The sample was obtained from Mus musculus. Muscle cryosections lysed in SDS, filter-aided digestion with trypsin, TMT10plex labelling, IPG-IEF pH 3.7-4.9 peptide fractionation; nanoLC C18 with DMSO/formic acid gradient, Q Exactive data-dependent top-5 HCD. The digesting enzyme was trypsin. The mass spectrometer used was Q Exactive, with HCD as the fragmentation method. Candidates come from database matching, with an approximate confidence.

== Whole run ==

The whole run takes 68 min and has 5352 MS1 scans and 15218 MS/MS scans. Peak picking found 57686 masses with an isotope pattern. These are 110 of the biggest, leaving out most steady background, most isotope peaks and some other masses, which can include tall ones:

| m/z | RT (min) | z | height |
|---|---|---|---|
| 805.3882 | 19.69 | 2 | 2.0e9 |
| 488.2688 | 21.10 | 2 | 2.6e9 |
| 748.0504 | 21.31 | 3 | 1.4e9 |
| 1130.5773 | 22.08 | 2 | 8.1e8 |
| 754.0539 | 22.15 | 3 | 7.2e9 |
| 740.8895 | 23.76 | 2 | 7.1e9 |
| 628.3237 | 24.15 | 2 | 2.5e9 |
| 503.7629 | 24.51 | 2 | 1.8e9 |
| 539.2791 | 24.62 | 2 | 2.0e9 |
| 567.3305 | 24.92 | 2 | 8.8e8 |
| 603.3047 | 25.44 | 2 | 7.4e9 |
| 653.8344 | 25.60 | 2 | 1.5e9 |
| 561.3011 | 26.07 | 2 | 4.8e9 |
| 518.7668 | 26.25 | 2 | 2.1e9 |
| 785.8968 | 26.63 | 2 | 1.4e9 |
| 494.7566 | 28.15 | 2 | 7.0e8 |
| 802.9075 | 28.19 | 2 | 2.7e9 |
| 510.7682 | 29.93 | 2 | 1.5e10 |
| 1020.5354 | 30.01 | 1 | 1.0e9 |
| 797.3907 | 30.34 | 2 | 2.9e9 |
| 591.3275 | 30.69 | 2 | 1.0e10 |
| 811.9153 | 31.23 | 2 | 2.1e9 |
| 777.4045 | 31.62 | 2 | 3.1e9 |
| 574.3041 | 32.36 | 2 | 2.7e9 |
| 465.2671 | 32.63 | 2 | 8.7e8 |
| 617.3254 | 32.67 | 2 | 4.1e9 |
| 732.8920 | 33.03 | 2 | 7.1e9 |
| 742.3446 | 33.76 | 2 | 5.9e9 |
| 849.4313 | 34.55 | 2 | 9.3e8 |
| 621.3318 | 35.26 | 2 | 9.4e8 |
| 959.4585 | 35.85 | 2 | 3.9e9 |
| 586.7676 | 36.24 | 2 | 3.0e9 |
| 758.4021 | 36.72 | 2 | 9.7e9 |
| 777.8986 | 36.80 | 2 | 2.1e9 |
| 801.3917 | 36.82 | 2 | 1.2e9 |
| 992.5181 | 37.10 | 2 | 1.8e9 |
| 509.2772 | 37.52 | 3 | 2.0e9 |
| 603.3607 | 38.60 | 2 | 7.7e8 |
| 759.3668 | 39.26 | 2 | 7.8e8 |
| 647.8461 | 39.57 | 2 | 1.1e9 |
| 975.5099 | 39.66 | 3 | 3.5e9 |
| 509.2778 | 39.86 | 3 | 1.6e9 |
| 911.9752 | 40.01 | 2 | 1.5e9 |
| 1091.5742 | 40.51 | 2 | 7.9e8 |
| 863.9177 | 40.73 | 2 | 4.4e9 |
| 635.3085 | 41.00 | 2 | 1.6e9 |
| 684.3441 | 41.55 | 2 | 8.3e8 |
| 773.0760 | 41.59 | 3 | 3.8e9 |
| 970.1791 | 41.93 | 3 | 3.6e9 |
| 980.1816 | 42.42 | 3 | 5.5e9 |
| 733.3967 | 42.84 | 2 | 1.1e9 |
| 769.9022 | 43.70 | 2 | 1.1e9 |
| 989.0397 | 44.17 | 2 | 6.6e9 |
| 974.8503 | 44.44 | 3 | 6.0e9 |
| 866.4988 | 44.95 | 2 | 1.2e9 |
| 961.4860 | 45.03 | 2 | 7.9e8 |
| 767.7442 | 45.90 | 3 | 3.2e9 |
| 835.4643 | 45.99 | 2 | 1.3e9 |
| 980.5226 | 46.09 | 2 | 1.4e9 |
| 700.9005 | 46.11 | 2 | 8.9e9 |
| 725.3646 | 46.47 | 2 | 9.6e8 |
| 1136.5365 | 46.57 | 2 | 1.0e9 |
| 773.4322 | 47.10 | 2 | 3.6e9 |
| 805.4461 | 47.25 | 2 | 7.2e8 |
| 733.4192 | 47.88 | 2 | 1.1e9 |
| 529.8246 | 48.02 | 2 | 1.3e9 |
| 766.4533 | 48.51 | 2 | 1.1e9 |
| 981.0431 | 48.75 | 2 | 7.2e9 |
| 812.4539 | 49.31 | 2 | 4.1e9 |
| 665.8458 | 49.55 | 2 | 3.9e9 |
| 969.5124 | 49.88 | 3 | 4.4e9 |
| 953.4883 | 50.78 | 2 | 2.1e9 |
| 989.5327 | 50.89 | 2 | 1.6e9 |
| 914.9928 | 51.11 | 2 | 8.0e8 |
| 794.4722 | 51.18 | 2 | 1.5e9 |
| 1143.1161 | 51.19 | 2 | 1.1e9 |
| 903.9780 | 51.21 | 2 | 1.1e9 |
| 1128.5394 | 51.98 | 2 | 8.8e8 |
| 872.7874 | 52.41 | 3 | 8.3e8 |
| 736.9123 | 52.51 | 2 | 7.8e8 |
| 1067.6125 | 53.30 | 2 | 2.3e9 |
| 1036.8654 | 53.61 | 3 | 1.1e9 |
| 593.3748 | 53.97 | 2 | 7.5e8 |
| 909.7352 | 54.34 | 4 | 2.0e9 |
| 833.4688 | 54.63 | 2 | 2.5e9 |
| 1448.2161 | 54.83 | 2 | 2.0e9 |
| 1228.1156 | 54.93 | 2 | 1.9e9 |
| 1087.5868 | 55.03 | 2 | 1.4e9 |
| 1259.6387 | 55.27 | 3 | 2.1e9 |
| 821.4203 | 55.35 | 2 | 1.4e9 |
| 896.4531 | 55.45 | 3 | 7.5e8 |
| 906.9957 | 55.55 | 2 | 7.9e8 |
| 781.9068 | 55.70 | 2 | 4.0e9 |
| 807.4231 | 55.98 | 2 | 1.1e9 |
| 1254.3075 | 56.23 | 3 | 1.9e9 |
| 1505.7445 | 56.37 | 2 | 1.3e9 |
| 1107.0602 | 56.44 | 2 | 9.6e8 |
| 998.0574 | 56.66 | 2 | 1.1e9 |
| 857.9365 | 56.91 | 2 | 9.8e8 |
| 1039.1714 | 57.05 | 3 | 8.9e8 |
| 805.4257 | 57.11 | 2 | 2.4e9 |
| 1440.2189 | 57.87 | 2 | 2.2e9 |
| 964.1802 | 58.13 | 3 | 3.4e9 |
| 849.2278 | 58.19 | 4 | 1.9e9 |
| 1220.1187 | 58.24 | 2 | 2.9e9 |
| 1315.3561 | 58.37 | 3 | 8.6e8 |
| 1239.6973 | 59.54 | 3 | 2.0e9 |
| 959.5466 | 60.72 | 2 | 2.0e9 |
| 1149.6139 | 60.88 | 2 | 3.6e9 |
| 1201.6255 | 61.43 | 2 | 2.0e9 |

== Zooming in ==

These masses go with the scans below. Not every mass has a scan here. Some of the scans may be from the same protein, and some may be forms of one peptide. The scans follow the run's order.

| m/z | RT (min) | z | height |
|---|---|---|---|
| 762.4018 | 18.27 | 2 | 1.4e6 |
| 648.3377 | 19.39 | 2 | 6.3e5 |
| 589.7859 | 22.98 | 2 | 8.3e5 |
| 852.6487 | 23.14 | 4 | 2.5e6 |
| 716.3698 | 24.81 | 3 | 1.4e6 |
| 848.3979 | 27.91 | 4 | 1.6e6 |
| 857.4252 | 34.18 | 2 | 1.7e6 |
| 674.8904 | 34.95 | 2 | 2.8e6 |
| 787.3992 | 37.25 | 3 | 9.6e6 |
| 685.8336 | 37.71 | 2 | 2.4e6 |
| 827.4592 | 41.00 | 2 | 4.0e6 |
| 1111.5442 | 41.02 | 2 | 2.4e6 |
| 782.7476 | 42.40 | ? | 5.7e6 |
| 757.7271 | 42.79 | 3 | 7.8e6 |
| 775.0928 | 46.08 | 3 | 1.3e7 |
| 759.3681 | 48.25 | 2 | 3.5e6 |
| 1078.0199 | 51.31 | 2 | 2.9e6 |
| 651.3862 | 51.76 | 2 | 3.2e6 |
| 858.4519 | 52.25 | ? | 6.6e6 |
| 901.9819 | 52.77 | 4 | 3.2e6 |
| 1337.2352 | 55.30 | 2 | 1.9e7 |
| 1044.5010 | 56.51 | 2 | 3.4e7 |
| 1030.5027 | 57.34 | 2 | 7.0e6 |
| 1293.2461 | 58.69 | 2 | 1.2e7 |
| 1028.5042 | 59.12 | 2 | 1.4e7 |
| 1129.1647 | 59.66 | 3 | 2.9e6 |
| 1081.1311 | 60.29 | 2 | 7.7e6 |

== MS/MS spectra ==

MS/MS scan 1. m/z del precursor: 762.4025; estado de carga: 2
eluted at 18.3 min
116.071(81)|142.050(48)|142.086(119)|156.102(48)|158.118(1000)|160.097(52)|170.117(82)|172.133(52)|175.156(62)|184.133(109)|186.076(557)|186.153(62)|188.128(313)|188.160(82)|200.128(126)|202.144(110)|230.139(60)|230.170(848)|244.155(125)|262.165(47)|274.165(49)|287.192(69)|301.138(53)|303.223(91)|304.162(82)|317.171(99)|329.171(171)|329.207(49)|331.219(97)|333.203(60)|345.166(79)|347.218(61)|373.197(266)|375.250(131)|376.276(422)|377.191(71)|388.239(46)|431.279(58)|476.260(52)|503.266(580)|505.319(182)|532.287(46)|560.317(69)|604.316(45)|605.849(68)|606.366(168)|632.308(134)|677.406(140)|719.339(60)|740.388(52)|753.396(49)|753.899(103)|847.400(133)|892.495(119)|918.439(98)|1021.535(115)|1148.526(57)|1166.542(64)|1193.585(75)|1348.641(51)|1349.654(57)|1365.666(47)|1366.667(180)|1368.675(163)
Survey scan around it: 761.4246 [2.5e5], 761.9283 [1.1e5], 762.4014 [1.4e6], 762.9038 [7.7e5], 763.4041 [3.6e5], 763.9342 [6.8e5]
Possible peptides:
#1 [TMT6plex]-TGDESQATEK[TMT6plex] (confidence 99%)
From: Afamin (Afm, O89020)
Assignments:
230.170	whole tag
303.223	a(1)+
331.219	b(1)+
376.276	y(1)+
388.239	b(2)+
503.266	b(3)+
505.319	y(2)+
604.316	a(4)+
606.366	y(3)+
632.308	b(4)+
677.406	y(4)+
719.339	b(5)+
753.396	precursor-H2O++
847.400	b(6)+
892.495	y(6)+
918.439	b(7)+
1021.535	y(7)+
1148.526	b(9)+
1193.585	y(9)+

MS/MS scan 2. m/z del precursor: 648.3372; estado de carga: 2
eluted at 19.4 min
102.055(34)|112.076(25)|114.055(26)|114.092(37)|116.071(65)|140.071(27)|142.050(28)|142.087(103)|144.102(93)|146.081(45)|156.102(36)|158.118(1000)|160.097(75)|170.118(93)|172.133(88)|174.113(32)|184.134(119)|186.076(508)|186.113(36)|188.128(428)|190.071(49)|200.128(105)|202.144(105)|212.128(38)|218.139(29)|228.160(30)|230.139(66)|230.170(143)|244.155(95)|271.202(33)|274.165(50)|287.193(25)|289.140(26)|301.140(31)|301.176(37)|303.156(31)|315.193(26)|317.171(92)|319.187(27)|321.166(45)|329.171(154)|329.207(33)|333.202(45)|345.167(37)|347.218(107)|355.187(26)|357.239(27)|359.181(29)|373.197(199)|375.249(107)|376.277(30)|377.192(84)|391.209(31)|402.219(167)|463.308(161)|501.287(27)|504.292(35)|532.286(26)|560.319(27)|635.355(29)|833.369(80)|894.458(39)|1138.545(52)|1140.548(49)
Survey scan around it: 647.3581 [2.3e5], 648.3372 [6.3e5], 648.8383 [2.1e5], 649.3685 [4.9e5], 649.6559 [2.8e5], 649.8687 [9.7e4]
Possible peptides:
#1 [TMT6plex]-GN[Deamidated]VC[Carbamidomethyl]GDSK[TMT6plex] (confidence 80%)
#2 something unlisted (confidence 20%)
From: Elongation factor 1-alpha 2 (Eef1a2, P62631), if the peptide is right
Assignments:
230.170	whole tag
287.193	b(1)+
376.277	y(1)+
402.219	b(2)+
463.308	y(2)+
501.287	b(3)+
635.355	y(4)+
833.369	b(6)+
894.458	y(6)+

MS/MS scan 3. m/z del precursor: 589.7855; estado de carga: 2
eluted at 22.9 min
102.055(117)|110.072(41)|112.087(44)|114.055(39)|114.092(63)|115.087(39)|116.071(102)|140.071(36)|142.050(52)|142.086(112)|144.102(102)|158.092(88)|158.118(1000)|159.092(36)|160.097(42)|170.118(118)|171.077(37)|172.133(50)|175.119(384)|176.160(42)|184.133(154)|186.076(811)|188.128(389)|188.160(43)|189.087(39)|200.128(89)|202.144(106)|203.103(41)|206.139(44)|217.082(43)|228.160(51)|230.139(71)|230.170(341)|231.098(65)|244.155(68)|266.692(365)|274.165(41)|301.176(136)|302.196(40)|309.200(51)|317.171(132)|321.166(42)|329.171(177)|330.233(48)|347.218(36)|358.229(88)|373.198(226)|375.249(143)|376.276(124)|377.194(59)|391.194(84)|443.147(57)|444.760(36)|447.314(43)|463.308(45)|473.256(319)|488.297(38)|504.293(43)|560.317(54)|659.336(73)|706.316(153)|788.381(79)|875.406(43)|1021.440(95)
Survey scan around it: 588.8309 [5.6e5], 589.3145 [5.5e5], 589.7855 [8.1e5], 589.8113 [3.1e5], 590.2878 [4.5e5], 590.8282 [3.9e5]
Possible peptides:
#1 [TMT6plex]-QDWESER (confidence 98%)
From: Pericentrin (Pcnt, P48725)
Assignments:
102.055	imm E
112.087	imm R-NH3
158.092	y(1)-NH3+
159.092	imm W
175.119	y(1)+
230.170	whole tag
330.233	a(1)+
358.229	b(1)+
391.194	y(3)+
473.256	b(2)+
659.336	b(3)+
706.316	y(5)+
788.381	b(4)+
875.406	b(5)+

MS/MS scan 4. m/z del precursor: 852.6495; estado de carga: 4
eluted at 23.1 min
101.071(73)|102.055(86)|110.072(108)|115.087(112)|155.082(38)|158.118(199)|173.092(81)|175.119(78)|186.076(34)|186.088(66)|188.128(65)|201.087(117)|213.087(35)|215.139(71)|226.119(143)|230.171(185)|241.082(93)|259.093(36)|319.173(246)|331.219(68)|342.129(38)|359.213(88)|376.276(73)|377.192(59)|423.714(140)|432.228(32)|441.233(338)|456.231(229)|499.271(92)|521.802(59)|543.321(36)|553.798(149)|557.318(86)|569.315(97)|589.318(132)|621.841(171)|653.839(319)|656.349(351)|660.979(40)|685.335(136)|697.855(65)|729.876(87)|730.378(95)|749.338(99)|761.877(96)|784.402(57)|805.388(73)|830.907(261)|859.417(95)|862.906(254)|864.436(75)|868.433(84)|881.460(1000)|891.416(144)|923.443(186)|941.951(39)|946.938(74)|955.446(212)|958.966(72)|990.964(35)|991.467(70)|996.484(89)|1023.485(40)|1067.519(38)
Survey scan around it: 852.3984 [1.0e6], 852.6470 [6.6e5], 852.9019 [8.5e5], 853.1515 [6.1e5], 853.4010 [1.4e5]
Possible peptides:
#1 [TMT6plex]-EM[Oxidation]QDK[TMT6plex]AESESDGQAEETADPQSLHSGR with an M+1 precursor (confidence 99%)
From: Eukaryotic translation initiation factor 4 gamma 3 (Eif4g3, Q80XI3)
Assignments:
101.071	imm Q
102.055	imm E
110.072	imm H
155.082	int(TA-H2O)
173.092	int(TA)
175.119	y(1)+
186.088	int(GQ)
201.087	int(AE)
213.087	int(DP)
226.119	int(PQ)
230.171	whole tag
241.082	int(EE-H2O)
259.093	int(EE)
319.173	y(3)+
331.219	a(1)+
359.213	b(1)+
432.228	y(8)-H2O++
441.233	y(8)++
456.231	y(4)+
553.798	b(5)++
569.315	y(5)+
589.318	b(6)++
653.839	b(7)++
656.349	y(6)+
685.335	b(4)-CH4SO+
749.338	b(4)+
761.877	b(9)++
784.402	y(7)+
805.388	b(10)++
862.906	b(11)++
864.436	y(8)-NH3+
881.460	y(8)+
891.416	b(12)++
946.938	b(13)-NH3++
955.446	b(13)++
990.964	b(14)++
991.467	b(14)++ 13C
996.484	y(9)+
1067.519	y(10)+

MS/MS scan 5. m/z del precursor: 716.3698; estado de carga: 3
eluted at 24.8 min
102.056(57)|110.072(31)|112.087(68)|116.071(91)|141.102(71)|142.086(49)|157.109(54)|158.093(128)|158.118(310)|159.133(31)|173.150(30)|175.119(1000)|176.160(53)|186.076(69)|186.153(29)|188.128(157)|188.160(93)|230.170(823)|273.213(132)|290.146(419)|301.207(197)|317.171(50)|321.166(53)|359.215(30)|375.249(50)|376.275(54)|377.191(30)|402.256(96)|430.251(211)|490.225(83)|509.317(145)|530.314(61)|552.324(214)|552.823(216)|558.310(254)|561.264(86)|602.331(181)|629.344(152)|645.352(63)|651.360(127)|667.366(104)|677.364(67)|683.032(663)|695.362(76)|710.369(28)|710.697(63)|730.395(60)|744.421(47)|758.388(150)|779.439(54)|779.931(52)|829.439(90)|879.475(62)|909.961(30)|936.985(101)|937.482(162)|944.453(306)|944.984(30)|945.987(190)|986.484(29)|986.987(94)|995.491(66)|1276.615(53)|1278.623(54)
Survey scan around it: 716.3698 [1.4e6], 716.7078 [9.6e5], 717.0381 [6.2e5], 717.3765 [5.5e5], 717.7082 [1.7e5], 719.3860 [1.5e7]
Possible peptides:
#1 [TMT6plex]-AEQAEADK[TMT6plex]K[Succinyl]QAEDR (confidence 85%)
#2 something unlisted (confidence 15%)
From: Tropomyosin beta chain (Tpm2, P58774)
Assignments:
102.056	imm E
112.087	imm R-NH3
157.109	y(1)-H2O+
158.093	y(1)-NH3+
175.119	y(1)+
230.170	whole tag
273.213	a(1)+
290.146	y(2)+
301.207	b(1)+
402.256	a(2)+
430.251	b(2)+
490.225	y(4)+
530.314	a(3)+
558.310	b(3)+
602.331	y(7)++
629.344	b(4)+
651.360	b(8)++
695.362	y(9)++
710.369	precursor-H2O+++
710.697	precursor-NH3+++
730.395	a(5)+
758.388	b(5)+
944.453	b(7)+

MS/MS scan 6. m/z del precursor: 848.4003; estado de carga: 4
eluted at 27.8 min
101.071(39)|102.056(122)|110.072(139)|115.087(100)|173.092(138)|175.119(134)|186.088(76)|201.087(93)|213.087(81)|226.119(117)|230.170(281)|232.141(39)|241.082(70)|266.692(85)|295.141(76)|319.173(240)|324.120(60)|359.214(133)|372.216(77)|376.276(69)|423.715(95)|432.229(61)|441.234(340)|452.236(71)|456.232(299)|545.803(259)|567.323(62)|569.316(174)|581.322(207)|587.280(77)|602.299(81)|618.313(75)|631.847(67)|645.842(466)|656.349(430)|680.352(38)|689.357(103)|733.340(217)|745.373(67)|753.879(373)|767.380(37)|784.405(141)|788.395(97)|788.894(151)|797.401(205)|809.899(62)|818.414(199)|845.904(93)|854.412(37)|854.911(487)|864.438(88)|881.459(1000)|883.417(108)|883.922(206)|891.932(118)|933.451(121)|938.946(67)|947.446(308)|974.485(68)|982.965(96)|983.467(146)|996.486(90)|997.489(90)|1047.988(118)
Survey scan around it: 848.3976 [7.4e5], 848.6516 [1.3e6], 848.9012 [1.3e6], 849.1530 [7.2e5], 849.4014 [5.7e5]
Possible peptides:
#1 [TMT6plex]-EMQDK[TMT6plex]AESESDGQAEETADPQSLHSGR (confidence 99%)
From: Eukaryotic translation initiation factor 4 gamma 3 (Eif4g3, Q80XI3)
Assignments:
101.071	imm Q
102.056	imm E
110.072	imm H
173.092	int(TA)
175.119	y(1)+
186.088	int(GQ)
201.087	int(AE)
213.087	int(DP)
226.119	int(PQ)
230.170	whole tag
232.141	y(2)+
319.173	y(3)+
359.214	b(1)+
432.229	y(8)-H2O++
441.234	y(8)++
456.232	y(4)+
545.803	b(5)++
569.316	y(5)+
581.322	b(6)++
618.313	b(3)+
645.842	b(7)++
656.349	y(6)+
680.352	b(8)-H2O++
689.357	b(8)++
733.340	b(4)+
745.373	b(9)-NH3++
753.879	b(9)++
767.380	y(7)-NH3+
784.405	y(7)+
788.395	b(10)-H2O++
788.894	b(10)-H2O++ 13C
797.401	b(10)++
845.904	b(11)-H2O++
854.911	b(11)++
864.438	y(8)-NH3+
881.459	y(8)+
883.417	b(12)++
883.922	b(12)++ 13C
947.446	b(13)++
982.965	b(14)++
983.467	b(14)++ 13C
996.486	y(9)+
997.489	y(9)+ 13C

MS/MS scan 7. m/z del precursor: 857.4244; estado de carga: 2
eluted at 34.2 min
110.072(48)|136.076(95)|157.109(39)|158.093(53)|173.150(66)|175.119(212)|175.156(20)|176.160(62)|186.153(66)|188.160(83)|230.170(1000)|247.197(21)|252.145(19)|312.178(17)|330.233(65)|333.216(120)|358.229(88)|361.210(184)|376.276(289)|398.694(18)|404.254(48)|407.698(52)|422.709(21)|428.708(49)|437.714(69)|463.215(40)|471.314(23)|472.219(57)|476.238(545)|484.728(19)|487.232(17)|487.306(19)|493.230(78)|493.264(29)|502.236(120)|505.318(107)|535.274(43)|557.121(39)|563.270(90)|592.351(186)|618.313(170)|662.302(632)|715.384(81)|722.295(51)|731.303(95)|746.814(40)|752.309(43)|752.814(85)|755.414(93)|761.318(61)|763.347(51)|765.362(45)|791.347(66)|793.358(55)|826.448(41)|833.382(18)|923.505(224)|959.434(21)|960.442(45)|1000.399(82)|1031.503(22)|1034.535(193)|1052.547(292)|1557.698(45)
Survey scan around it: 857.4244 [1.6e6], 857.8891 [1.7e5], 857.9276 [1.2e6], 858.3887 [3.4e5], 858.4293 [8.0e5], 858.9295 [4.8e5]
Possible peptides:
#1 [TMT6plex]-M[Oxidation]D[Dehydrated]STEPAYSEK[TMT6plex] (confidence 55%)
#2 [TMT6plex]-M[Oxidation]DS[Dehydrated]TEPAYSEK[TMT6plex] (confidence 20%)
#3 [TMT6plex]-M[Oxidation]DST[Dehydrated]EPAYSEK[TMT6plex] (confidence 10%)
From: Elongation factor 1-alpha 2 (Eef1a2, P62631)
Assignments, taking the likeliest candidate:
136.076	imm Y
230.170	whole tag
376.276	y(1)+
487.306	y(2)-H2O+
505.318	y(2)+
592.351	y(3)+
662.302	b(4)+
755.414	y(4)+
763.347	a(5)+
791.347	b(5)+
826.448	y(5)+
923.505	y(6)+
959.434	b(7)+
1034.535	y(7)-H2O+
1052.547	y(7)+

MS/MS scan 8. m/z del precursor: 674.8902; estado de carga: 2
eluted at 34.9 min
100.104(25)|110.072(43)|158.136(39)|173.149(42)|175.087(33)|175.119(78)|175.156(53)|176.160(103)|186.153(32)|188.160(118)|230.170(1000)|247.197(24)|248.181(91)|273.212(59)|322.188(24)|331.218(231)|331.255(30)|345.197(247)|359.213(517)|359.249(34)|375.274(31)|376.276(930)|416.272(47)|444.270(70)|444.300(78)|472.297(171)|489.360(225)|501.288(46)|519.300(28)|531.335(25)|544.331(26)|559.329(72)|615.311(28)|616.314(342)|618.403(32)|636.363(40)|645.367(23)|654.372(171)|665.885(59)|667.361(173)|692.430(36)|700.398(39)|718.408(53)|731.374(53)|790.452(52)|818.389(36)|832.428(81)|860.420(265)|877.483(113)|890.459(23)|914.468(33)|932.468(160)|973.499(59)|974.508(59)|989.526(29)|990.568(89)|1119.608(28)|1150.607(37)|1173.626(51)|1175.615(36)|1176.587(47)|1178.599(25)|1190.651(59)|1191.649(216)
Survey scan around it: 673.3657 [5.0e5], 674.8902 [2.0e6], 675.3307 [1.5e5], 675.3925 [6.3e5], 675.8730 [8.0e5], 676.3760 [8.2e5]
Possible peptides:
#1 [TMT6plex]-ELSDGEIK[TMT6plex] (confidence 99%)
From: Protein prune homolog 2 (Prune2, Q52KR3)
Assignments:
230.170	whole tag
331.218	a(1)+
359.213	b(1)+
359.249	y(1)-NH3+
376.276	y(1)+
444.300	a(2)+
472.297	b(2)+
489.360	y(2)+
531.335	a(3)+
559.329	b(3)+
618.403	y(3)+
665.885	precursor-H2O++
731.374	b(5)+
790.452	y(5)+
832.428	a(6)+
860.420	b(6)+
877.483	y(6)+
973.499	b(7)+
974.508	b(7)+ 13C
990.568	y(7)+

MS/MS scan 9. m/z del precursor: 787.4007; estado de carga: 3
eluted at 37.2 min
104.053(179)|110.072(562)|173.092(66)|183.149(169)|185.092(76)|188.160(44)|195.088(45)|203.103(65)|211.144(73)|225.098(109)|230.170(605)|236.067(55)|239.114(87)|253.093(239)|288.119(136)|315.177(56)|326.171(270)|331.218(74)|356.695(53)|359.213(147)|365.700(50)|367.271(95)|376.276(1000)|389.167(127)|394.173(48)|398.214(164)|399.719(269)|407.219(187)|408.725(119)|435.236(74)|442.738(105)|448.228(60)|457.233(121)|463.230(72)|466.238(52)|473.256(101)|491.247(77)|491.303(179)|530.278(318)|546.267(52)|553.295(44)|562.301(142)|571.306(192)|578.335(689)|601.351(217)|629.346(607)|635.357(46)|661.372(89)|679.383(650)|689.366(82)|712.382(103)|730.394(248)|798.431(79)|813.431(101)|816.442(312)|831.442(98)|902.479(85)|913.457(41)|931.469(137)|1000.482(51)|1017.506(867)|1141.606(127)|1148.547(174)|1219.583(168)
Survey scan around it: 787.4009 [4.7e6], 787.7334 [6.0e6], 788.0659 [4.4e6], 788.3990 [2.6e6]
Possible peptides:
#1 [TMT6plex]-ENGVTTADMAPLDHTSDK[TMT6plex] (confidence 99%)
From: Ubiquitin carboxyl-terminal hydrolase 47 (Usp47, Q8BY87)
Assignments:
104.053	imm M
110.072	imm H
173.092	int(TA)
183.149	int(PL-CO)
185.092	int(TT-H2O)
203.103	int(TT)
211.144	int(PL)
225.098	int(DH-CO)
230.170	whole tag
239.114	int(HT)
253.093	int(DH)
288.119	int(TAD)
326.171	int(PLD)
331.218	a(1)+
359.213	b(1)+
376.276	y(1)+
389.167	int(TTAD)
399.719	y(5)-H2O++
408.725	y(5)++
457.233	y(6)-H2O++
463.230	int(PLDH)
466.238	y(6)++
473.256	b(2)+
491.303	y(2)+
530.278	b(3)+
562.301	y(8)-H2O++
571.306	y(8)++
578.335	y(3)+
601.351	a(4)+
629.346	b(4)+
661.372	y(4)-H2O+
679.383	y(4)+
712.382	b(5)-H2O+
730.394	b(5)+
798.431	y(5)-H2O+
813.431	b(6)-H2O+
816.442	y(5)+
831.442	b(6)+
902.479	b(7)+
913.457	y(6)-H2O+
931.469	y(6)+
1000.482	b(8)-NH3+
1017.506	b(8)+
1141.606	y(8)+
1148.547	b(9)+
1219.583	b(10)+

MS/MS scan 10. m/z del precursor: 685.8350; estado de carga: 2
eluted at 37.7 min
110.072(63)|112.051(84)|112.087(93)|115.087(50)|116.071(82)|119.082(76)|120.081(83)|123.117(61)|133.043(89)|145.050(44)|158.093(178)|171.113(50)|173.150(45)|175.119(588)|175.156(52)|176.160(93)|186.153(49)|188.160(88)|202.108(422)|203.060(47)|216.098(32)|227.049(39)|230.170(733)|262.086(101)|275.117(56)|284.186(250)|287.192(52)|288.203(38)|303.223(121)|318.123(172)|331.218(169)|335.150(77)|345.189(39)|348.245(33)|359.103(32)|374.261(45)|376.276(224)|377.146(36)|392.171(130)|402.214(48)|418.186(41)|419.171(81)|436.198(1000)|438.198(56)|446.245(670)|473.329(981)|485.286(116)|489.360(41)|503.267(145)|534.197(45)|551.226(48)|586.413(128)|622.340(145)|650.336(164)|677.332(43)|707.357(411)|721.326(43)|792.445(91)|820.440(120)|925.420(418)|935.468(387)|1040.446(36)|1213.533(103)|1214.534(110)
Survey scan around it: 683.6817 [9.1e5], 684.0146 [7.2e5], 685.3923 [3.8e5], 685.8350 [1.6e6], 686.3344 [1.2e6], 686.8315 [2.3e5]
Possible peptides:
#1 [TMT6plex]-TDGFGIDTC[Carbamidomethyl]R (confidence 99%)
From: Calpain small subunit 1 (Capns1, O88456)
Assignments:
112.087	imm R-NH3
120.081	imm F
133.043	imm C(cam)
158.093	y(1)-NH3+
171.113	int(GI)
175.119	y(1)+
230.170	whole tag
262.086	int(TC[Carbamidomethyl])
303.223	a(1)+
318.123	y(2)-NH3+
331.218	b(1)+
335.150	y(2)+
377.146	int(DGFG)
418.186	y(3)-H2O+
419.171	y(3)-NH3+
436.198	y(3)+
446.245	b(2)+
503.267	b(3)+
534.197	y(4)-NH3+
551.226	y(4)+
622.340	a(4)+
650.336	b(4)+
707.357	b(5)+
721.326	y(6)+
792.445	a(6)+
820.440	b(6)+
925.420	y(8)+
935.468	b(7)+
1040.446	y(9)+

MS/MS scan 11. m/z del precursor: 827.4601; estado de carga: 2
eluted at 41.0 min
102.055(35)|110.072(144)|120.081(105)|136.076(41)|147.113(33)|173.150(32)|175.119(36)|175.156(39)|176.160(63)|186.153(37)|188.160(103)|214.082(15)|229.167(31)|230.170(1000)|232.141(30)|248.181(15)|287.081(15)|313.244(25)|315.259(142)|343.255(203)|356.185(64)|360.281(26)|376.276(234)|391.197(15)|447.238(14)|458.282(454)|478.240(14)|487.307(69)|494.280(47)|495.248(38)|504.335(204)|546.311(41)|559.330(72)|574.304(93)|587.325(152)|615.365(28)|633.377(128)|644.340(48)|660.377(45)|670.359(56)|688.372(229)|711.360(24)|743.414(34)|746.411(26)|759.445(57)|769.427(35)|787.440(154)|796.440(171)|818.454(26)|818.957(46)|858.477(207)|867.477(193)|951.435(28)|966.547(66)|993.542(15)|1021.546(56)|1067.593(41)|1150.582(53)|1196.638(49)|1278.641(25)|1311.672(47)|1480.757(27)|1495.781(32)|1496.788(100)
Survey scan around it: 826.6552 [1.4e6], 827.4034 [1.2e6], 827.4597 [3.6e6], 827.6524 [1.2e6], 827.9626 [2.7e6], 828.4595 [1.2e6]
Possible peptides:
#1 [TMT6plex]-LDETVAYEQK[TMT6plex] (confidence 99%)
From: Rho GTPase-activating protein 25 (Arhgap25, Q8BYW1)
Assignments:
102.055	imm E
136.076	imm Y
230.170	whole tag
315.259	a(1)+
343.255	b(1)+
376.276	y(1)+
458.282	b(2)+
487.307	y(2)-NH3+
504.335	y(2)+
559.330	a(3)+
587.325	b(3)+
615.365	y(3)-H2O+
633.377	y(3)+
660.377	a(4)+
670.359	b(4)-H2O+
688.372	b(4)+
759.445	a(5)+
769.427	b(5)-H2O+
787.440	b(5)+
796.440	y(4)+
818.454	precursor-H2O++
818.957	precursor-H2O++ 13C
858.477	b(6)+
867.477	y(5)+
966.547	y(6)+
993.542	a(7)+
1021.546	b(7)+
1067.593	y(7)+
1150.582	b(8)+
1196.638	y(8)+
1278.641	b(9)+
1311.672	y(9)+

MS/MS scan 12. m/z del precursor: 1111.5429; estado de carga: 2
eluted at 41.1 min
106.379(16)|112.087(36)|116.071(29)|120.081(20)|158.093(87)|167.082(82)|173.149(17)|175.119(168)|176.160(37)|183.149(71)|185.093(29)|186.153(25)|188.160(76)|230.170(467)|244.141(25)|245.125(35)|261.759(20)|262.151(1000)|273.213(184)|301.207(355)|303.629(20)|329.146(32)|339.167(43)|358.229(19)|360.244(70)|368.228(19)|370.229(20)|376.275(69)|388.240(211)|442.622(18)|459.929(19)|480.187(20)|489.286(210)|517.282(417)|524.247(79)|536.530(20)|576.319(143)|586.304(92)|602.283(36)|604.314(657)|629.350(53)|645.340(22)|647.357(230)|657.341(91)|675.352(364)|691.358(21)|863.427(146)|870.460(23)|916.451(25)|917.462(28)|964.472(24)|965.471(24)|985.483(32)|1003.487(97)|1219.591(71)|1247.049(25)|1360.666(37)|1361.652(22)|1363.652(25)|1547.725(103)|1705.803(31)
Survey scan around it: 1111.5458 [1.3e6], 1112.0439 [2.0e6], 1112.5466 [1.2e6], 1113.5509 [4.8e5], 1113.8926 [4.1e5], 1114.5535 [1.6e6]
Possible peptides:
#1 [TMT6plex]-ASESAPSGSPSATPLEFDSR (confidence 99%)
From: a variant or close relative of Eukaryotic translation initiation factor 4 gamma 3 (Eif4g3, Q80XI3)
Assignments:
112.087	imm R-NH3
120.081	imm F
158.093	y(1)-NH3+
167.082	int(PS-H2O)
175.119	y(1)+
185.093	int(PS)
230.170	whole tag
244.141	y(2)-H2O+
245.125	y(2)-NH3+
262.151	y(2)+
273.213	a(1)+
301.207	b(1)+
329.146	int(PSGS)
360.244	a(2)+
370.229	b(2)-H2O+
388.240	b(2)+
489.286	a(3)+
517.282	b(3)+
524.247	y(4)+
576.319	a(4)+
586.304	b(4)-H2O+
602.283	int(PLEFD)
604.314	b(4)+
647.357	a(5)+
657.341	b(5)-H2O+
675.352	b(5)+
863.427	y(7)+
916.451	b(8)+
917.462	b(8)+ 13C
964.472	y(8)+
965.471	y(8)+ 13C
985.483	b(9)-H2O+
1003.487	b(9)+
1219.591	y(11)+
1363.652	y(13)+
1547.725	y(15)+
1705.803	y(17)+

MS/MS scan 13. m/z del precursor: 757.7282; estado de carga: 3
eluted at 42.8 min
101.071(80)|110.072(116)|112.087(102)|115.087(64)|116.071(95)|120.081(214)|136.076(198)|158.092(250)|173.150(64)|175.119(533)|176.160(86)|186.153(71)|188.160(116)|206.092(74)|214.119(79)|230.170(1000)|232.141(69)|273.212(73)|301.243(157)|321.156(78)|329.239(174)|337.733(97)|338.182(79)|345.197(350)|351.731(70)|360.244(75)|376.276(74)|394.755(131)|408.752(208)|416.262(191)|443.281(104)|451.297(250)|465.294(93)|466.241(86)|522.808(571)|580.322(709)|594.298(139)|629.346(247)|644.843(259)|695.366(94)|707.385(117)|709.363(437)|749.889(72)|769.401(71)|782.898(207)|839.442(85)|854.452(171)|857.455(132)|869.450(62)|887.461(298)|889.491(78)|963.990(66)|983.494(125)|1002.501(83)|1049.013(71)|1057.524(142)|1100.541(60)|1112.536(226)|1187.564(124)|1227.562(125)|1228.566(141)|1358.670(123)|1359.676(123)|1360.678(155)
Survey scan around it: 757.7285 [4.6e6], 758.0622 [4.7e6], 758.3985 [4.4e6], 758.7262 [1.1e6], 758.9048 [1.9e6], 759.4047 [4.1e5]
Possible peptides:
#1 [TMT6plex]-DK[TMT6plex]NLDDEEFLQQYR (confidence 99%)
From: Phosducin-like protein (Pdcl, Q9DBX2)
Assignments:
101.071	imm Q
112.087	imm R-NH3
120.081	imm F
136.076	imm Y
158.092	y(1)-NH3+
175.119	y(1)+
230.170	whole tag
321.156	y(2)-NH3+
338.182	y(2)+
345.197	b(1)+
351.731	b(2)++
408.752	b(3)++
465.294	b(4)++
466.241	y(3)+
522.808	b(5)++
580.322	b(6)++
594.298	y(4)+
644.843	b(7)++
707.385	y(5)+
709.363	b(8)++
782.898	b(9)++
839.442	b(10)++
854.452	y(6)+
963.990	y(13)++
983.494	y(7)+
1112.536	y(8)+
1227.562	y(9)+
1228.566	y(9)+ 13C

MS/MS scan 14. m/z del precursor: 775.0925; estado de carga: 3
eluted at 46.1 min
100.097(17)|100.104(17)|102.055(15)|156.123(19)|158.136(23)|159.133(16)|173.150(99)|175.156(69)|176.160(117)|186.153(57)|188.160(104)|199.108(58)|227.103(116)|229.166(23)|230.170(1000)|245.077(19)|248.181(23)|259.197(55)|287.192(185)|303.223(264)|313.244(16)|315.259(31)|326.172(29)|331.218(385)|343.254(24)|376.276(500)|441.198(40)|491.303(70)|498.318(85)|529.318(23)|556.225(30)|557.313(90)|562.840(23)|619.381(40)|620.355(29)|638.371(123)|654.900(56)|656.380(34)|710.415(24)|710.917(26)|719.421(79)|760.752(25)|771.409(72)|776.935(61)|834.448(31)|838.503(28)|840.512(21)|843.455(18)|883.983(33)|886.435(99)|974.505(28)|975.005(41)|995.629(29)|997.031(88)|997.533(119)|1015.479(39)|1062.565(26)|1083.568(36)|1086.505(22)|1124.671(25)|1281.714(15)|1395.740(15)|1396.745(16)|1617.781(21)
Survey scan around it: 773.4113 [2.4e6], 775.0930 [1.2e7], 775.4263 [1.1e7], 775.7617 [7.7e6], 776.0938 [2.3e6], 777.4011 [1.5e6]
Possible peptides:
#1 [TMT6plex]-TPEVDDEALEK[TMT6plex]FDK[TMT6plex] (confidence 99%)
From: Beta-lactoglobulin (LGB, P02754, Bos taurus), a common contaminant
Assignments:
102.055	imm E
199.108	int(PE-CO)
227.103	int(PE)
230.170	whole tag
245.077	int(DE)
303.223	a(1)+
326.172	int(PEV)
331.218	b(1)+
376.276	y(1)+
441.198	int(PEVD)
491.303	y(2)+
498.318	y(4)++
529.318	a(3)+
556.225	int(PEVDD)
557.313	b(3)+
562.840	y(5)++
619.381	y(6)++
620.355	y(3)-H2O+
638.371	y(3)+
654.900	y(7)++
656.380	b(4)+
710.415	y(8)-H2O++
710.917	y(8)-H2O++ 13C
719.421	y(8)++
771.409	b(5)+
776.935	y(9)++
834.448	y(10)++
843.455	b(11)++
883.983	y(11)++
886.435	b(6)+
974.505	b(13)++
975.005	b(13)++ 13C
995.629	y(4)+
997.031	y(13)++
997.533	y(13)++ 13C
1015.479	b(7)+
1086.505	b(8)+
1124.671	y(5)+

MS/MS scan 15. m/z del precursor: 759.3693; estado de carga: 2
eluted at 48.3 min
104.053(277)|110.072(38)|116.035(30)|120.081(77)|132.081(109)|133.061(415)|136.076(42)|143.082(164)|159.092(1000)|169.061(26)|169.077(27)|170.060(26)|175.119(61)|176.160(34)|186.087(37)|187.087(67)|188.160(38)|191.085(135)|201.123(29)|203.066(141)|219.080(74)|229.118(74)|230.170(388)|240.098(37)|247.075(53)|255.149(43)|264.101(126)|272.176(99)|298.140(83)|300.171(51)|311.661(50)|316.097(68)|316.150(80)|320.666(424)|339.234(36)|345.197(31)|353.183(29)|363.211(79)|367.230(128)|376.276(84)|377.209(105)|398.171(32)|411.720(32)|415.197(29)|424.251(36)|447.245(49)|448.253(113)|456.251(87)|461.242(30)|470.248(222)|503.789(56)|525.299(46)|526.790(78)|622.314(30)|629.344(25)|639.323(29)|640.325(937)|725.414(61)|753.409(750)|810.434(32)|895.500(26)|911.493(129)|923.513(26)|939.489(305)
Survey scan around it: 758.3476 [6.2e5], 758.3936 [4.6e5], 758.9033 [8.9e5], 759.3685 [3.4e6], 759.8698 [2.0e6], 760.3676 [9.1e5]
Possible peptides:
#1 [TMT6plex]-HGTDLWIDSMN (confidence 99%)
From: ADP-ribosylation factor GTPase-activating protein 2 (Arfgap2, Q99K28)
Assignments:
104.053	imm M
110.072	imm H
116.035	y(1)-NH3+
133.061	y(1)+
159.092	imm W
191.085	int(SM-CO)
201.123	int(DL-CO)
203.066	int(DS)
219.080	int(SM)
229.118	int(DL)
230.170	whole tag
247.075	y(2)-NH3+
264.101	y(2)+
272.176	int(LW-CO)
298.140	int(IDS-H2O)
300.171	int(LW)
316.150	int(IDS)
339.234	a(1)+
367.230	b(1)+
377.209	b(5)++
415.197	int(DLW)
424.251	b(2)+
461.242	b(6)-H2O++
470.248	b(6)++
525.299	b(3)+
526.790	b(7)++
622.314	b(4)-H2O+
640.325	b(4)+
725.414	a(5)+
753.409	b(5)+
911.493	a(6)+
939.489	b(6)+

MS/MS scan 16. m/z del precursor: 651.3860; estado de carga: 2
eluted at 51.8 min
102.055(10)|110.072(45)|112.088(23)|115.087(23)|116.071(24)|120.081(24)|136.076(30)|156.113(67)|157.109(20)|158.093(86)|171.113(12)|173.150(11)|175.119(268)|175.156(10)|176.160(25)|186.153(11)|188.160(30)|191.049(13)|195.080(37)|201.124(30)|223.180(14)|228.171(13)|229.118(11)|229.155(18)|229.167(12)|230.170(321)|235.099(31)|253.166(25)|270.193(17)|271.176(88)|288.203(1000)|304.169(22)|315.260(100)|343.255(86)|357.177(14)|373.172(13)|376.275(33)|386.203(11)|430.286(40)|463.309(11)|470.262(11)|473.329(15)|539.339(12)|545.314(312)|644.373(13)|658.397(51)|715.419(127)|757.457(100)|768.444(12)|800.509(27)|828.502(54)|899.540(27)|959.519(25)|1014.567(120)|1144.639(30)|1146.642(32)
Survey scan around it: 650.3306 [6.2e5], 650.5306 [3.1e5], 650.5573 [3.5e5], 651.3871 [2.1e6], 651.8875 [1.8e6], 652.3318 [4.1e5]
Possible peptides:
#1 [TMT6plex]-ISDIGLADLR (confidence 99%)
From: ATP-binding cassette sub-family C member 5 (Abcc5, Q9R1X5)
Assignments:
112.088	imm R-NH3
157.109	y(1)-H2O+
158.093	y(1)-NH3+
171.113	int(IG)
175.119	y(1)+
201.124	int(DI-CO)
229.118	int(DI)
230.170	whole tag
270.193	y(2)-H2O+
271.176	y(2)-NH3+
288.203	y(2)+
315.260	a(1)+
343.255	b(1)+
357.177	int(GLAD)
373.172	int(SDIG)
386.203	y(3)-NH3+
430.286	b(2)+
545.314	b(3)+
644.373	y(6)+
658.397	b(4)+
715.419	b(5)+
757.457	y(7)+
800.509	a(6)+
828.502	b(6)+
899.540	b(7)+
959.519	y(9)+
1014.567	b(8)+

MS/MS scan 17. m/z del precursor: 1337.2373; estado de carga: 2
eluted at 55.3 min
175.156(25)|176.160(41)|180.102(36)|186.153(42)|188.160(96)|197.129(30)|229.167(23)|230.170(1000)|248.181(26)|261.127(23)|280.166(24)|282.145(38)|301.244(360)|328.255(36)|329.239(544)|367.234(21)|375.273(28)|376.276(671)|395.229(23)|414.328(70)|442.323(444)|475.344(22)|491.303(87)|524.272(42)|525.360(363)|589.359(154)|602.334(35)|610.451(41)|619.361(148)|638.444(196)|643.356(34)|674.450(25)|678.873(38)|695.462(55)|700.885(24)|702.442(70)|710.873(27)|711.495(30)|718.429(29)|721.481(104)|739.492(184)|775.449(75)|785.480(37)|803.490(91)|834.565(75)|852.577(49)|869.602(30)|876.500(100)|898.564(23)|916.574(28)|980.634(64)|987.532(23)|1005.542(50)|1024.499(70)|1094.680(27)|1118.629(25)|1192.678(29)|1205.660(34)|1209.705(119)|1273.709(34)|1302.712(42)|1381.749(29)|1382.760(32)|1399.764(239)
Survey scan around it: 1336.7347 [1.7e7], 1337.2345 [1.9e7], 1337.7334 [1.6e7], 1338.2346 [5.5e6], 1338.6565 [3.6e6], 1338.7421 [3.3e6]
Possible peptides:
#1 [TMT6plex]-VLM[Oxidation]LTLQNDPPSLETGVQDK[TMT6plex] with an M+1 precursor (confidence 99%)
From: Serine/threonine-protein kinase OSR1 (Oxsr1, Q6P9R2)
Assignments:
230.170	whole tag
261.127	int(LM[Oxidation])
282.145	int(PPS)
301.244	a(1)+
329.239	b(1)+
376.276	y(1)+
395.229	int(PPSL)
414.328	a(2)+
442.323	b(2)+
491.303	y(2)+
524.272	int(PPSLE)
525.360	b(3)-CH4SO+
589.359	b(3)+
602.334	y(3)-NH3+
619.361	y(3)+
638.444	b(4)-CH4SO+
674.450	a(4)+
702.442	b(4)+
718.429	y(4)+
739.492	b(5)-CH4SO+
775.449	y(5)+
785.480	b(5)-H2O+
803.490	b(5)+
852.577	b(6)-CH4SO+
876.500	y(6)+
898.564	b(6)-H2O+
916.574	b(6)+
980.634	b(7)-CH4SO+
987.532	y(7)-H2O+
1005.542	y(7)+
1094.680	b(8)-CH4SO+
1118.629	y(8)+
1205.660	y(9)+
1209.705	b(9)-CH4SO+
1273.709	b(9)+
1302.712	y(10)+
1381.749	y(11)-H2O+
1382.760	y(11)-H2O+ 13C
1399.764	y(11)+

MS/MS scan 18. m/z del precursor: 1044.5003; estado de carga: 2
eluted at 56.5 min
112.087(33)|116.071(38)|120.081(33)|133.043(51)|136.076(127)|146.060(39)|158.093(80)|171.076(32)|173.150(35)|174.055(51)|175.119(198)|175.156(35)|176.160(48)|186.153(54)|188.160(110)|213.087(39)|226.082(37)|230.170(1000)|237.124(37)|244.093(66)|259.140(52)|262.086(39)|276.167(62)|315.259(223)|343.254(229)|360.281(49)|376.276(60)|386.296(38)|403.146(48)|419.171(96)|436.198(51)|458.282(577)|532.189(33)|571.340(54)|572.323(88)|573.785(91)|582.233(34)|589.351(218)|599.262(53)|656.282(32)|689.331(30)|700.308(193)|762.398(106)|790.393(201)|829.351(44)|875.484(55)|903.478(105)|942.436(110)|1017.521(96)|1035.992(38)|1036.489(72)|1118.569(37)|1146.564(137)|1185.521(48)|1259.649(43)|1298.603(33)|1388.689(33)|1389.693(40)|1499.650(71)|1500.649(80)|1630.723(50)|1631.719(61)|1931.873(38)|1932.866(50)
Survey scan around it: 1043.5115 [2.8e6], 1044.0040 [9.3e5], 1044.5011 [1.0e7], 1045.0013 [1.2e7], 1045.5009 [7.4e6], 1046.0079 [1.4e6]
Possible peptides:
#1 [TMT6plex]-LDNW[Dioxidation]LNELETYC[Carbamidomethyl]TR (confidence 90%)
From: Ras-related protein Rab-18 (Rab18, P35293)
Assignments:
112.087	imm R-NH3
133.043	imm C(cam)
136.076	imm Y
158.093	y(1)-NH3+
175.119	y(1)+
226.082	int(NE-H2O)
230.170	whole tag
244.093	int(NE)
259.140	y(2)-NH3+
262.086	int(C[Carbamidomethyl]T)
276.167	y(2)+
315.259	a(1)+
343.254	b(1)+
419.171	y(3)-NH3+
436.198	y(3)+
458.282	b(2)+
572.323	b(3)+
582.233	y(4)-NH3+
599.262	y(4)+
700.308	y(5)+
762.398	a(4)+
790.393	b(4)+
829.351	y(6)+
875.484	a(5)+
903.478	b(5)+
942.436	y(7)+
1017.521	b(6)+
1035.992	precursor-NH3++
1036.489	precursor-NH3++ 13C
1118.569	a(7)+
1146.564	b(7)+
1185.521	y(9)+
1259.649	b(8)+
1298.603	y(10)+
1388.689	b(9)+
1389.693	b(9)+ 13C
1499.650	y(11)-NH3+
1500.649	y(11)-NH3+ 13C
1630.723	y(12)+
1631.719	y(12)+ 13C

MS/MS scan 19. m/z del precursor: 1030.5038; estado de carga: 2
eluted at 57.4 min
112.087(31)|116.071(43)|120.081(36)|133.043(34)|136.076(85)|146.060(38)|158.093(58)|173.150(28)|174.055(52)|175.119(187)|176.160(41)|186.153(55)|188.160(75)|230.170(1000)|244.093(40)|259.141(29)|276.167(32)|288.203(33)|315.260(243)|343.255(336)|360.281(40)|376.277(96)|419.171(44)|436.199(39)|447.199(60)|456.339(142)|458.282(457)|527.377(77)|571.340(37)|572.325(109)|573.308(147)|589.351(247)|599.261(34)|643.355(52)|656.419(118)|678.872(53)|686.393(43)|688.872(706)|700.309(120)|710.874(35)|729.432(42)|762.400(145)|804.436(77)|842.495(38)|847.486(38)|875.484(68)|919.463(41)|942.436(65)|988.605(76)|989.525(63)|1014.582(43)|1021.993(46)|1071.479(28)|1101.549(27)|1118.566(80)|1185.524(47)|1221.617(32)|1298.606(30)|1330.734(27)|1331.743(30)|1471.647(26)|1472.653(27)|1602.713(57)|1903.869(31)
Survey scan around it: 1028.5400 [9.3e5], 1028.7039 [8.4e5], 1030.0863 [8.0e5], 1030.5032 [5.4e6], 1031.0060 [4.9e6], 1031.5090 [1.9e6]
Relative to scan 18, the neutral mass is about 27.99 Da lighter. The peaks in common include that scan's y(1)+, y(2)+, y(3)+, y(4)+, y(5)+, y(7)+, y(9)+ and y(10)+. Shifted by that mass: scan 18's b(4)+ to 762.400, b(5)+ to 875.484, b(6)+ to 989.525, b(7)+ to 1118.566, y(12)+ to 1602.713.
Possible peptides:
#1 [TMT6plex]-LDNW[Trp->Kynurenin]LNELETYC[Carbamidomethyl]TR (confidence 90%)
From: Ras-related protein Rab-18 (Rab18, P35293)
Assignments:
112.087	imm R-NH3
133.043	imm C(cam)
136.076	imm Y
158.093	y(1)-NH3+
175.119	y(1)+
230.170	whole tag
259.141	y(2)-NH3+
276.167	y(2)+
315.260	a(1)+
343.255	b(1)+
419.171	y(3)-NH3+
436.199	y(3)+
458.282	b(2)+
572.325	b(3)+
599.261	y(4)+
700.309	y(5)+
762.400	b(4)+
847.486	a(5)+
875.484	b(5)+
942.436	y(7)+
989.525	b(6)+
1021.993	precursor-NH3++
1071.479	y(8)+
1101.549	b(7)-NH3+
1118.566	b(7)+
1185.524	y(9)+
1298.606	y(10)+
1471.647	y(11)-NH3+
1472.653	y(11)-NH3+ 13C
1602.713	y(12)+

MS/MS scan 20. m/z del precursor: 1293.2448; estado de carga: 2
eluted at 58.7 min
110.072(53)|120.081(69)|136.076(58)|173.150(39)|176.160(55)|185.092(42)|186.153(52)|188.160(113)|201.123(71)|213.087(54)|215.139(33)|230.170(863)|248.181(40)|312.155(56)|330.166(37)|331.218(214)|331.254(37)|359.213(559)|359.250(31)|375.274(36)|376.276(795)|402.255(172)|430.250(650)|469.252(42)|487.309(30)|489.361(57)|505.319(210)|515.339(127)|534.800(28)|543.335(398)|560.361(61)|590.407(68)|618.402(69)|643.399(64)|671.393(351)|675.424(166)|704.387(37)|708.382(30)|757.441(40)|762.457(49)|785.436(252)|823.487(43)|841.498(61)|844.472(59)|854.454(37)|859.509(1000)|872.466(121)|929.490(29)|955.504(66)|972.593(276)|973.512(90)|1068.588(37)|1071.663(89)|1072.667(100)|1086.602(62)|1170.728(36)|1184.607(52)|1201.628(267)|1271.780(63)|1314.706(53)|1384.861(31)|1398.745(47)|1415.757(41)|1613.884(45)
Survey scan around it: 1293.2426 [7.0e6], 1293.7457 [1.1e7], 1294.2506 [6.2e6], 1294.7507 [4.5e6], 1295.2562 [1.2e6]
Possible peptides:
#1 [TMT6plex]-EALQNSTLDITVVLPSGLEK[TMT6plex] (confidence 99%)
From: Protein cordon-bleu (Cobl, Q5NBX1)
Assignments:
185.092	int(PS)
201.123	int(TV)
215.139	int(TL)
230.170	whole tag
312.155	int(TLD-H2O)
330.166	int(TLD)
331.218	a(1)+
359.213	b(1)+
359.250	y(1)-NH3+
376.276	y(1)+
402.255	a(2)+
430.250	b(2)+
487.309	y(2)-H2O+
505.319	y(2)+
515.339	a(3)+
543.335	b(3)+
618.402	y(3)+
643.399	a(4)+
671.393	b(4)+
675.424	y(4)+
757.441	a(5)+
762.457	y(5)+
785.436	b(5)+
841.498	y(6)-H2O+
844.472	a(6)+
854.454	b(6)-H2O+
859.509	y(6)+
872.466	b(6)+
955.504	b(7)-H2O+
972.593	y(7)+
973.512	b(7)+
1068.588	b(8)-H2O+
1071.663	y(8)+
1072.667	y(8)+ 13C
1086.602	b(8)+
1170.728	y(9)+
1184.607	b(9)-NH3+
1201.628	b(9)+
1271.780	y(10)+
1314.706	b(10)+
1384.861	y(11)+
1415.757	b(11)+
1613.884	b(13)+

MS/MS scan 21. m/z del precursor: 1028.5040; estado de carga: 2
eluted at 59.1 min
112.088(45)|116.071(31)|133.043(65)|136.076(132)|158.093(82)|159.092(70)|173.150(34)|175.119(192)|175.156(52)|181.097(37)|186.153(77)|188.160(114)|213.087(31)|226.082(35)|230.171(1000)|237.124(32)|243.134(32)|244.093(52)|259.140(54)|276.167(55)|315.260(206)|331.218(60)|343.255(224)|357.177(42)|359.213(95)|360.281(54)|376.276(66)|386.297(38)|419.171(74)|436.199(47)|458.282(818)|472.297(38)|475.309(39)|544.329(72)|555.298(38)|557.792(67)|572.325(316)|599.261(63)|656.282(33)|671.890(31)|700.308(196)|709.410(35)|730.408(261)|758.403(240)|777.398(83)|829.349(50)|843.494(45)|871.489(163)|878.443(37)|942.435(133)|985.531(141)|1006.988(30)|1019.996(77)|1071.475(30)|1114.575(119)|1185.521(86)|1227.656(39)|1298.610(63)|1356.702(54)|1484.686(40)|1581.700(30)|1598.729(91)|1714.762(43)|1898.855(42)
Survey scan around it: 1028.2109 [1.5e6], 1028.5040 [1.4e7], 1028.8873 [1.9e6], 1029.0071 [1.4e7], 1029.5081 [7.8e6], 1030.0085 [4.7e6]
Compared with scan 19, this peptide measures about 4.00 Da lighter. The peaks in common include that scan's y(2)+, y(3)+, y(4)+, y(5)+, y(7)+, y(8)+, y(9)+ and y(10)+. Moved by the same mass: that scan's b(4)+ to 758.403, b(5)+ to 871.489, b(6)+ to 985.531, b(7)+ to 1114.575, y(12)+ to 1598.729.
Possible peptides:
#1 [TMT6plex]-LDNWLNELETYC[Carbamidomethyl]TR (confidence 99%)
From: Ras-related protein Rab-18 (Rab18, P35293)
Assignments:
112.088	imm R-NH3
133.043	imm C(cam)
136.076	imm Y
158.093	y(1)-NH3+
159.092	imm W
175.119	y(1)+
226.082	int(NE-H2O)
230.171	whole tag
243.134	int(EL)
244.093	int(NE)
259.140	y(2)-NH3+
276.167	y(2)+
315.260	a(1)+
343.255	b(1)+
357.177	int(LNE)
419.171	y(3)-NH3+
436.199	y(3)+
458.282	b(2)+
544.329	a(3)+
555.298	b(3)-NH3+
572.325	b(3)+
599.261	y(4)+
700.308	y(5)+
730.408	a(4)+
758.403	b(4)+
829.349	y(6)+
843.494	a(5)+
871.489	b(5)+
942.435	y(7)+
985.531	b(6)+
1019.996	precursor-NH3++
1071.475	y(8)+
1114.575	b(7)+
1185.521	y(9)+
1227.656	b(8)+
1298.610	y(10)+
1356.702	b(9)+
1484.686	y(11)+
1581.700	y(12)-NH3+
1598.729	y(12)+

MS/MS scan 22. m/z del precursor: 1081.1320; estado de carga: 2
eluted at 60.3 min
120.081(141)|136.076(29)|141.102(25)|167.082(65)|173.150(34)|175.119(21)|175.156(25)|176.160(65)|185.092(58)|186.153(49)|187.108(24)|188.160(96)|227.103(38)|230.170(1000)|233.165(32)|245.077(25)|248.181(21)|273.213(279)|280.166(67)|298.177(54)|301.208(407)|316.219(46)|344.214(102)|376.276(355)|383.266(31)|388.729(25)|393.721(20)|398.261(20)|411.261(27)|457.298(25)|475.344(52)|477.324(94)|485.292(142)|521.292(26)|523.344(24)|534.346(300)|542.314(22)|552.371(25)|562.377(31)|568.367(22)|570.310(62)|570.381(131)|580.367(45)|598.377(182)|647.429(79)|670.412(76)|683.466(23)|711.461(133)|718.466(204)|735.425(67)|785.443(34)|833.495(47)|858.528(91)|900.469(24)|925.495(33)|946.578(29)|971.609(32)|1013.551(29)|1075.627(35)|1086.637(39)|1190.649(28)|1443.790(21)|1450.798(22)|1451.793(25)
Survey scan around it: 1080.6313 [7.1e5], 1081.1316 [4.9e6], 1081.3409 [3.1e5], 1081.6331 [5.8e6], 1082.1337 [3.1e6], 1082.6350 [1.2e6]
Possible peptides:
#1 [TMT6plex]-APSIIFIDELDAIGTK[TMT6plex] (confidence 99%)
From: 26S proteasome regulatory subunit 6A (Psmc3, O88685)
Assignments:
120.081	imm F
167.082	int(PS-H2O)
185.092	int(PS)
230.170	whole tag
245.077	int(DE)
273.213	a(1)+
280.166	int(PSI-H2O)
298.177	int(PSI)
301.208	b(1)+
376.276	y(1)+
398.261	b(2)+
411.261	int(PSII)
457.298	a(3)+
477.324	y(2)+
485.292	b(3)+
534.346	y(3)+
570.381	a(4)+
580.367	b(4)-H2O+
598.377	b(4)+
647.429	y(4)+
683.466	a(5)+
711.461	b(5)+
718.466	y(5)+
833.495	y(6)+
858.528	b(6)+
946.578	y(7)+
971.609	b(7)+
1075.627	y(8)+
1086.637	b(8)+
1190.649	y(9)+
1443.790	b(11)+
1450.798	y(11)+
1451.793	y(11)+ 13C

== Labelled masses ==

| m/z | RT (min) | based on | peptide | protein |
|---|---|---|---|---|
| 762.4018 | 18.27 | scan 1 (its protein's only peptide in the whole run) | [TMT6plex]-TGDESQATEK[TMT6plex] | Afm (rests on one peptide) |
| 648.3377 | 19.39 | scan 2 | [TMT6plex]-GN[Deamidated]VC[Carbamidomethyl]GDSK[TMT6plex] (uncertain) | Eef1a2, if the peptide is right |
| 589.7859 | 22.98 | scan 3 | [TMT6plex]-QDWESER | Pcnt |
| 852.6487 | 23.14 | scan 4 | [TMT6plex]-EM[Oxidation]QDK[TMT6plex]AESESDGQAEETADPQSLHSGR with an M+1 precursor | Eif4g3 |
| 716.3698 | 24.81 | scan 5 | [TMT6plex]-AEQAEADK[TMT6plex]K[Succinyl]QAEDR | Tpm2 |
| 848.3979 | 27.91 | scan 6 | [TMT6plex]-EMQDK[TMT6plex]AESESDGQAEETADPQSLHSGR | Eif4g3 |
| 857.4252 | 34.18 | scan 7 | [TMT6plex]-M[Oxidation]D[Dehydrated]STEPAYSEK[TMT6plex] (site uncertain) | Eef1a2 |
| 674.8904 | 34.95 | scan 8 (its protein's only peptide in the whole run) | [TMT6plex]-ELSDGEIK[TMT6plex] | Prune2 (rests on one peptide) |
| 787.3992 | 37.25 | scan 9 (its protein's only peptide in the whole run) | [TMT6plex]-ENGVTTADMAPLDHTSDK[TMT6plex] | Usp47 (rests on one peptide) |
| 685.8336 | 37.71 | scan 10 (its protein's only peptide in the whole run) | [TMT6plex]-TDGFGIDTC[Carbamidomethyl]R | Capns1 (rests on one peptide) |
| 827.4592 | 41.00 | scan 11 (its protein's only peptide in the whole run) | [TMT6plex]-LDETVAYEQK[TMT6plex] | Arhgap25 (rests on one peptide) |
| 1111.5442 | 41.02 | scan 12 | [TMT6plex]-ASESAPSGSPSATPLEFDSR | a variant or close relative of Eif4g3 |
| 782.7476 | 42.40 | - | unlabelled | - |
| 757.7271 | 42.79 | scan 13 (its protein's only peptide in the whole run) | [TMT6plex]-DK[TMT6plex]NLDDEEFLQQYR | Pdcl (rests on one peptide) |
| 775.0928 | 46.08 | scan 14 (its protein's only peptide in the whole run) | [TMT6plex]-TPEVDDEALEK[TMT6plex]FDK[TMT6plex] | LGB of Bos taurus, a contaminant (rests on one peptide) |
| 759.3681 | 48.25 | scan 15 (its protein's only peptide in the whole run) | [TMT6plex]-HGTDLWIDSMN | Arfgap2 (rests on one peptide) |
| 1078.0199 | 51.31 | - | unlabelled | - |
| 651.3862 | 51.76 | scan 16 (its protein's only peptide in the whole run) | [TMT6plex]-ISDIGLADLR | Abcc5 (rests on one peptide) |
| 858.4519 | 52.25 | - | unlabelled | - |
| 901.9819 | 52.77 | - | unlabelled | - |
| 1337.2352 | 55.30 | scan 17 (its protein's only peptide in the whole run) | [TMT6plex]-VLM[Oxidation]LTLQNDPPSLETGVQDK[TMT6plex] with an M+1 precursor | Oxsr1 (rests on one peptide) |
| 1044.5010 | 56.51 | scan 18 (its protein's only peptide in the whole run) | [TMT6plex]-LDNW[Dioxidation]LNELETYC[Carbamidomethyl]TR | Rab18 (rests on one peptide) |
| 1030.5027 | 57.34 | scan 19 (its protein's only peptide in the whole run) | [TMT6plex]-LDNW[Trp->Kynurenin]LNELETYC[Carbamidomethyl]TR | Rab18 (rests on one peptide) |
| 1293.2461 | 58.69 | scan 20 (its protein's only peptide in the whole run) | [TMT6plex]-EALQNSTLDITVVLPSGLEK[TMT6plex] | Cobl (rests on one peptide) |
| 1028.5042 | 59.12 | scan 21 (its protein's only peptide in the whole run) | [TMT6plex]-LDNWLNELETYC[Carbamidomethyl]TR | Rab18 (rests on one peptide) |
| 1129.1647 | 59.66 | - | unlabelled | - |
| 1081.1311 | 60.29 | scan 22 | [TMT6plex]-APSIIFIDELDAIGTK[TMT6plex] | Psmc3 |

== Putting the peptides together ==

- Scans 4, 6 and 12: 2 peptides of Eukaryotic translation initiation factor 4 gamma 3 (Eif4g3, Q80XI3) or of its close relatives.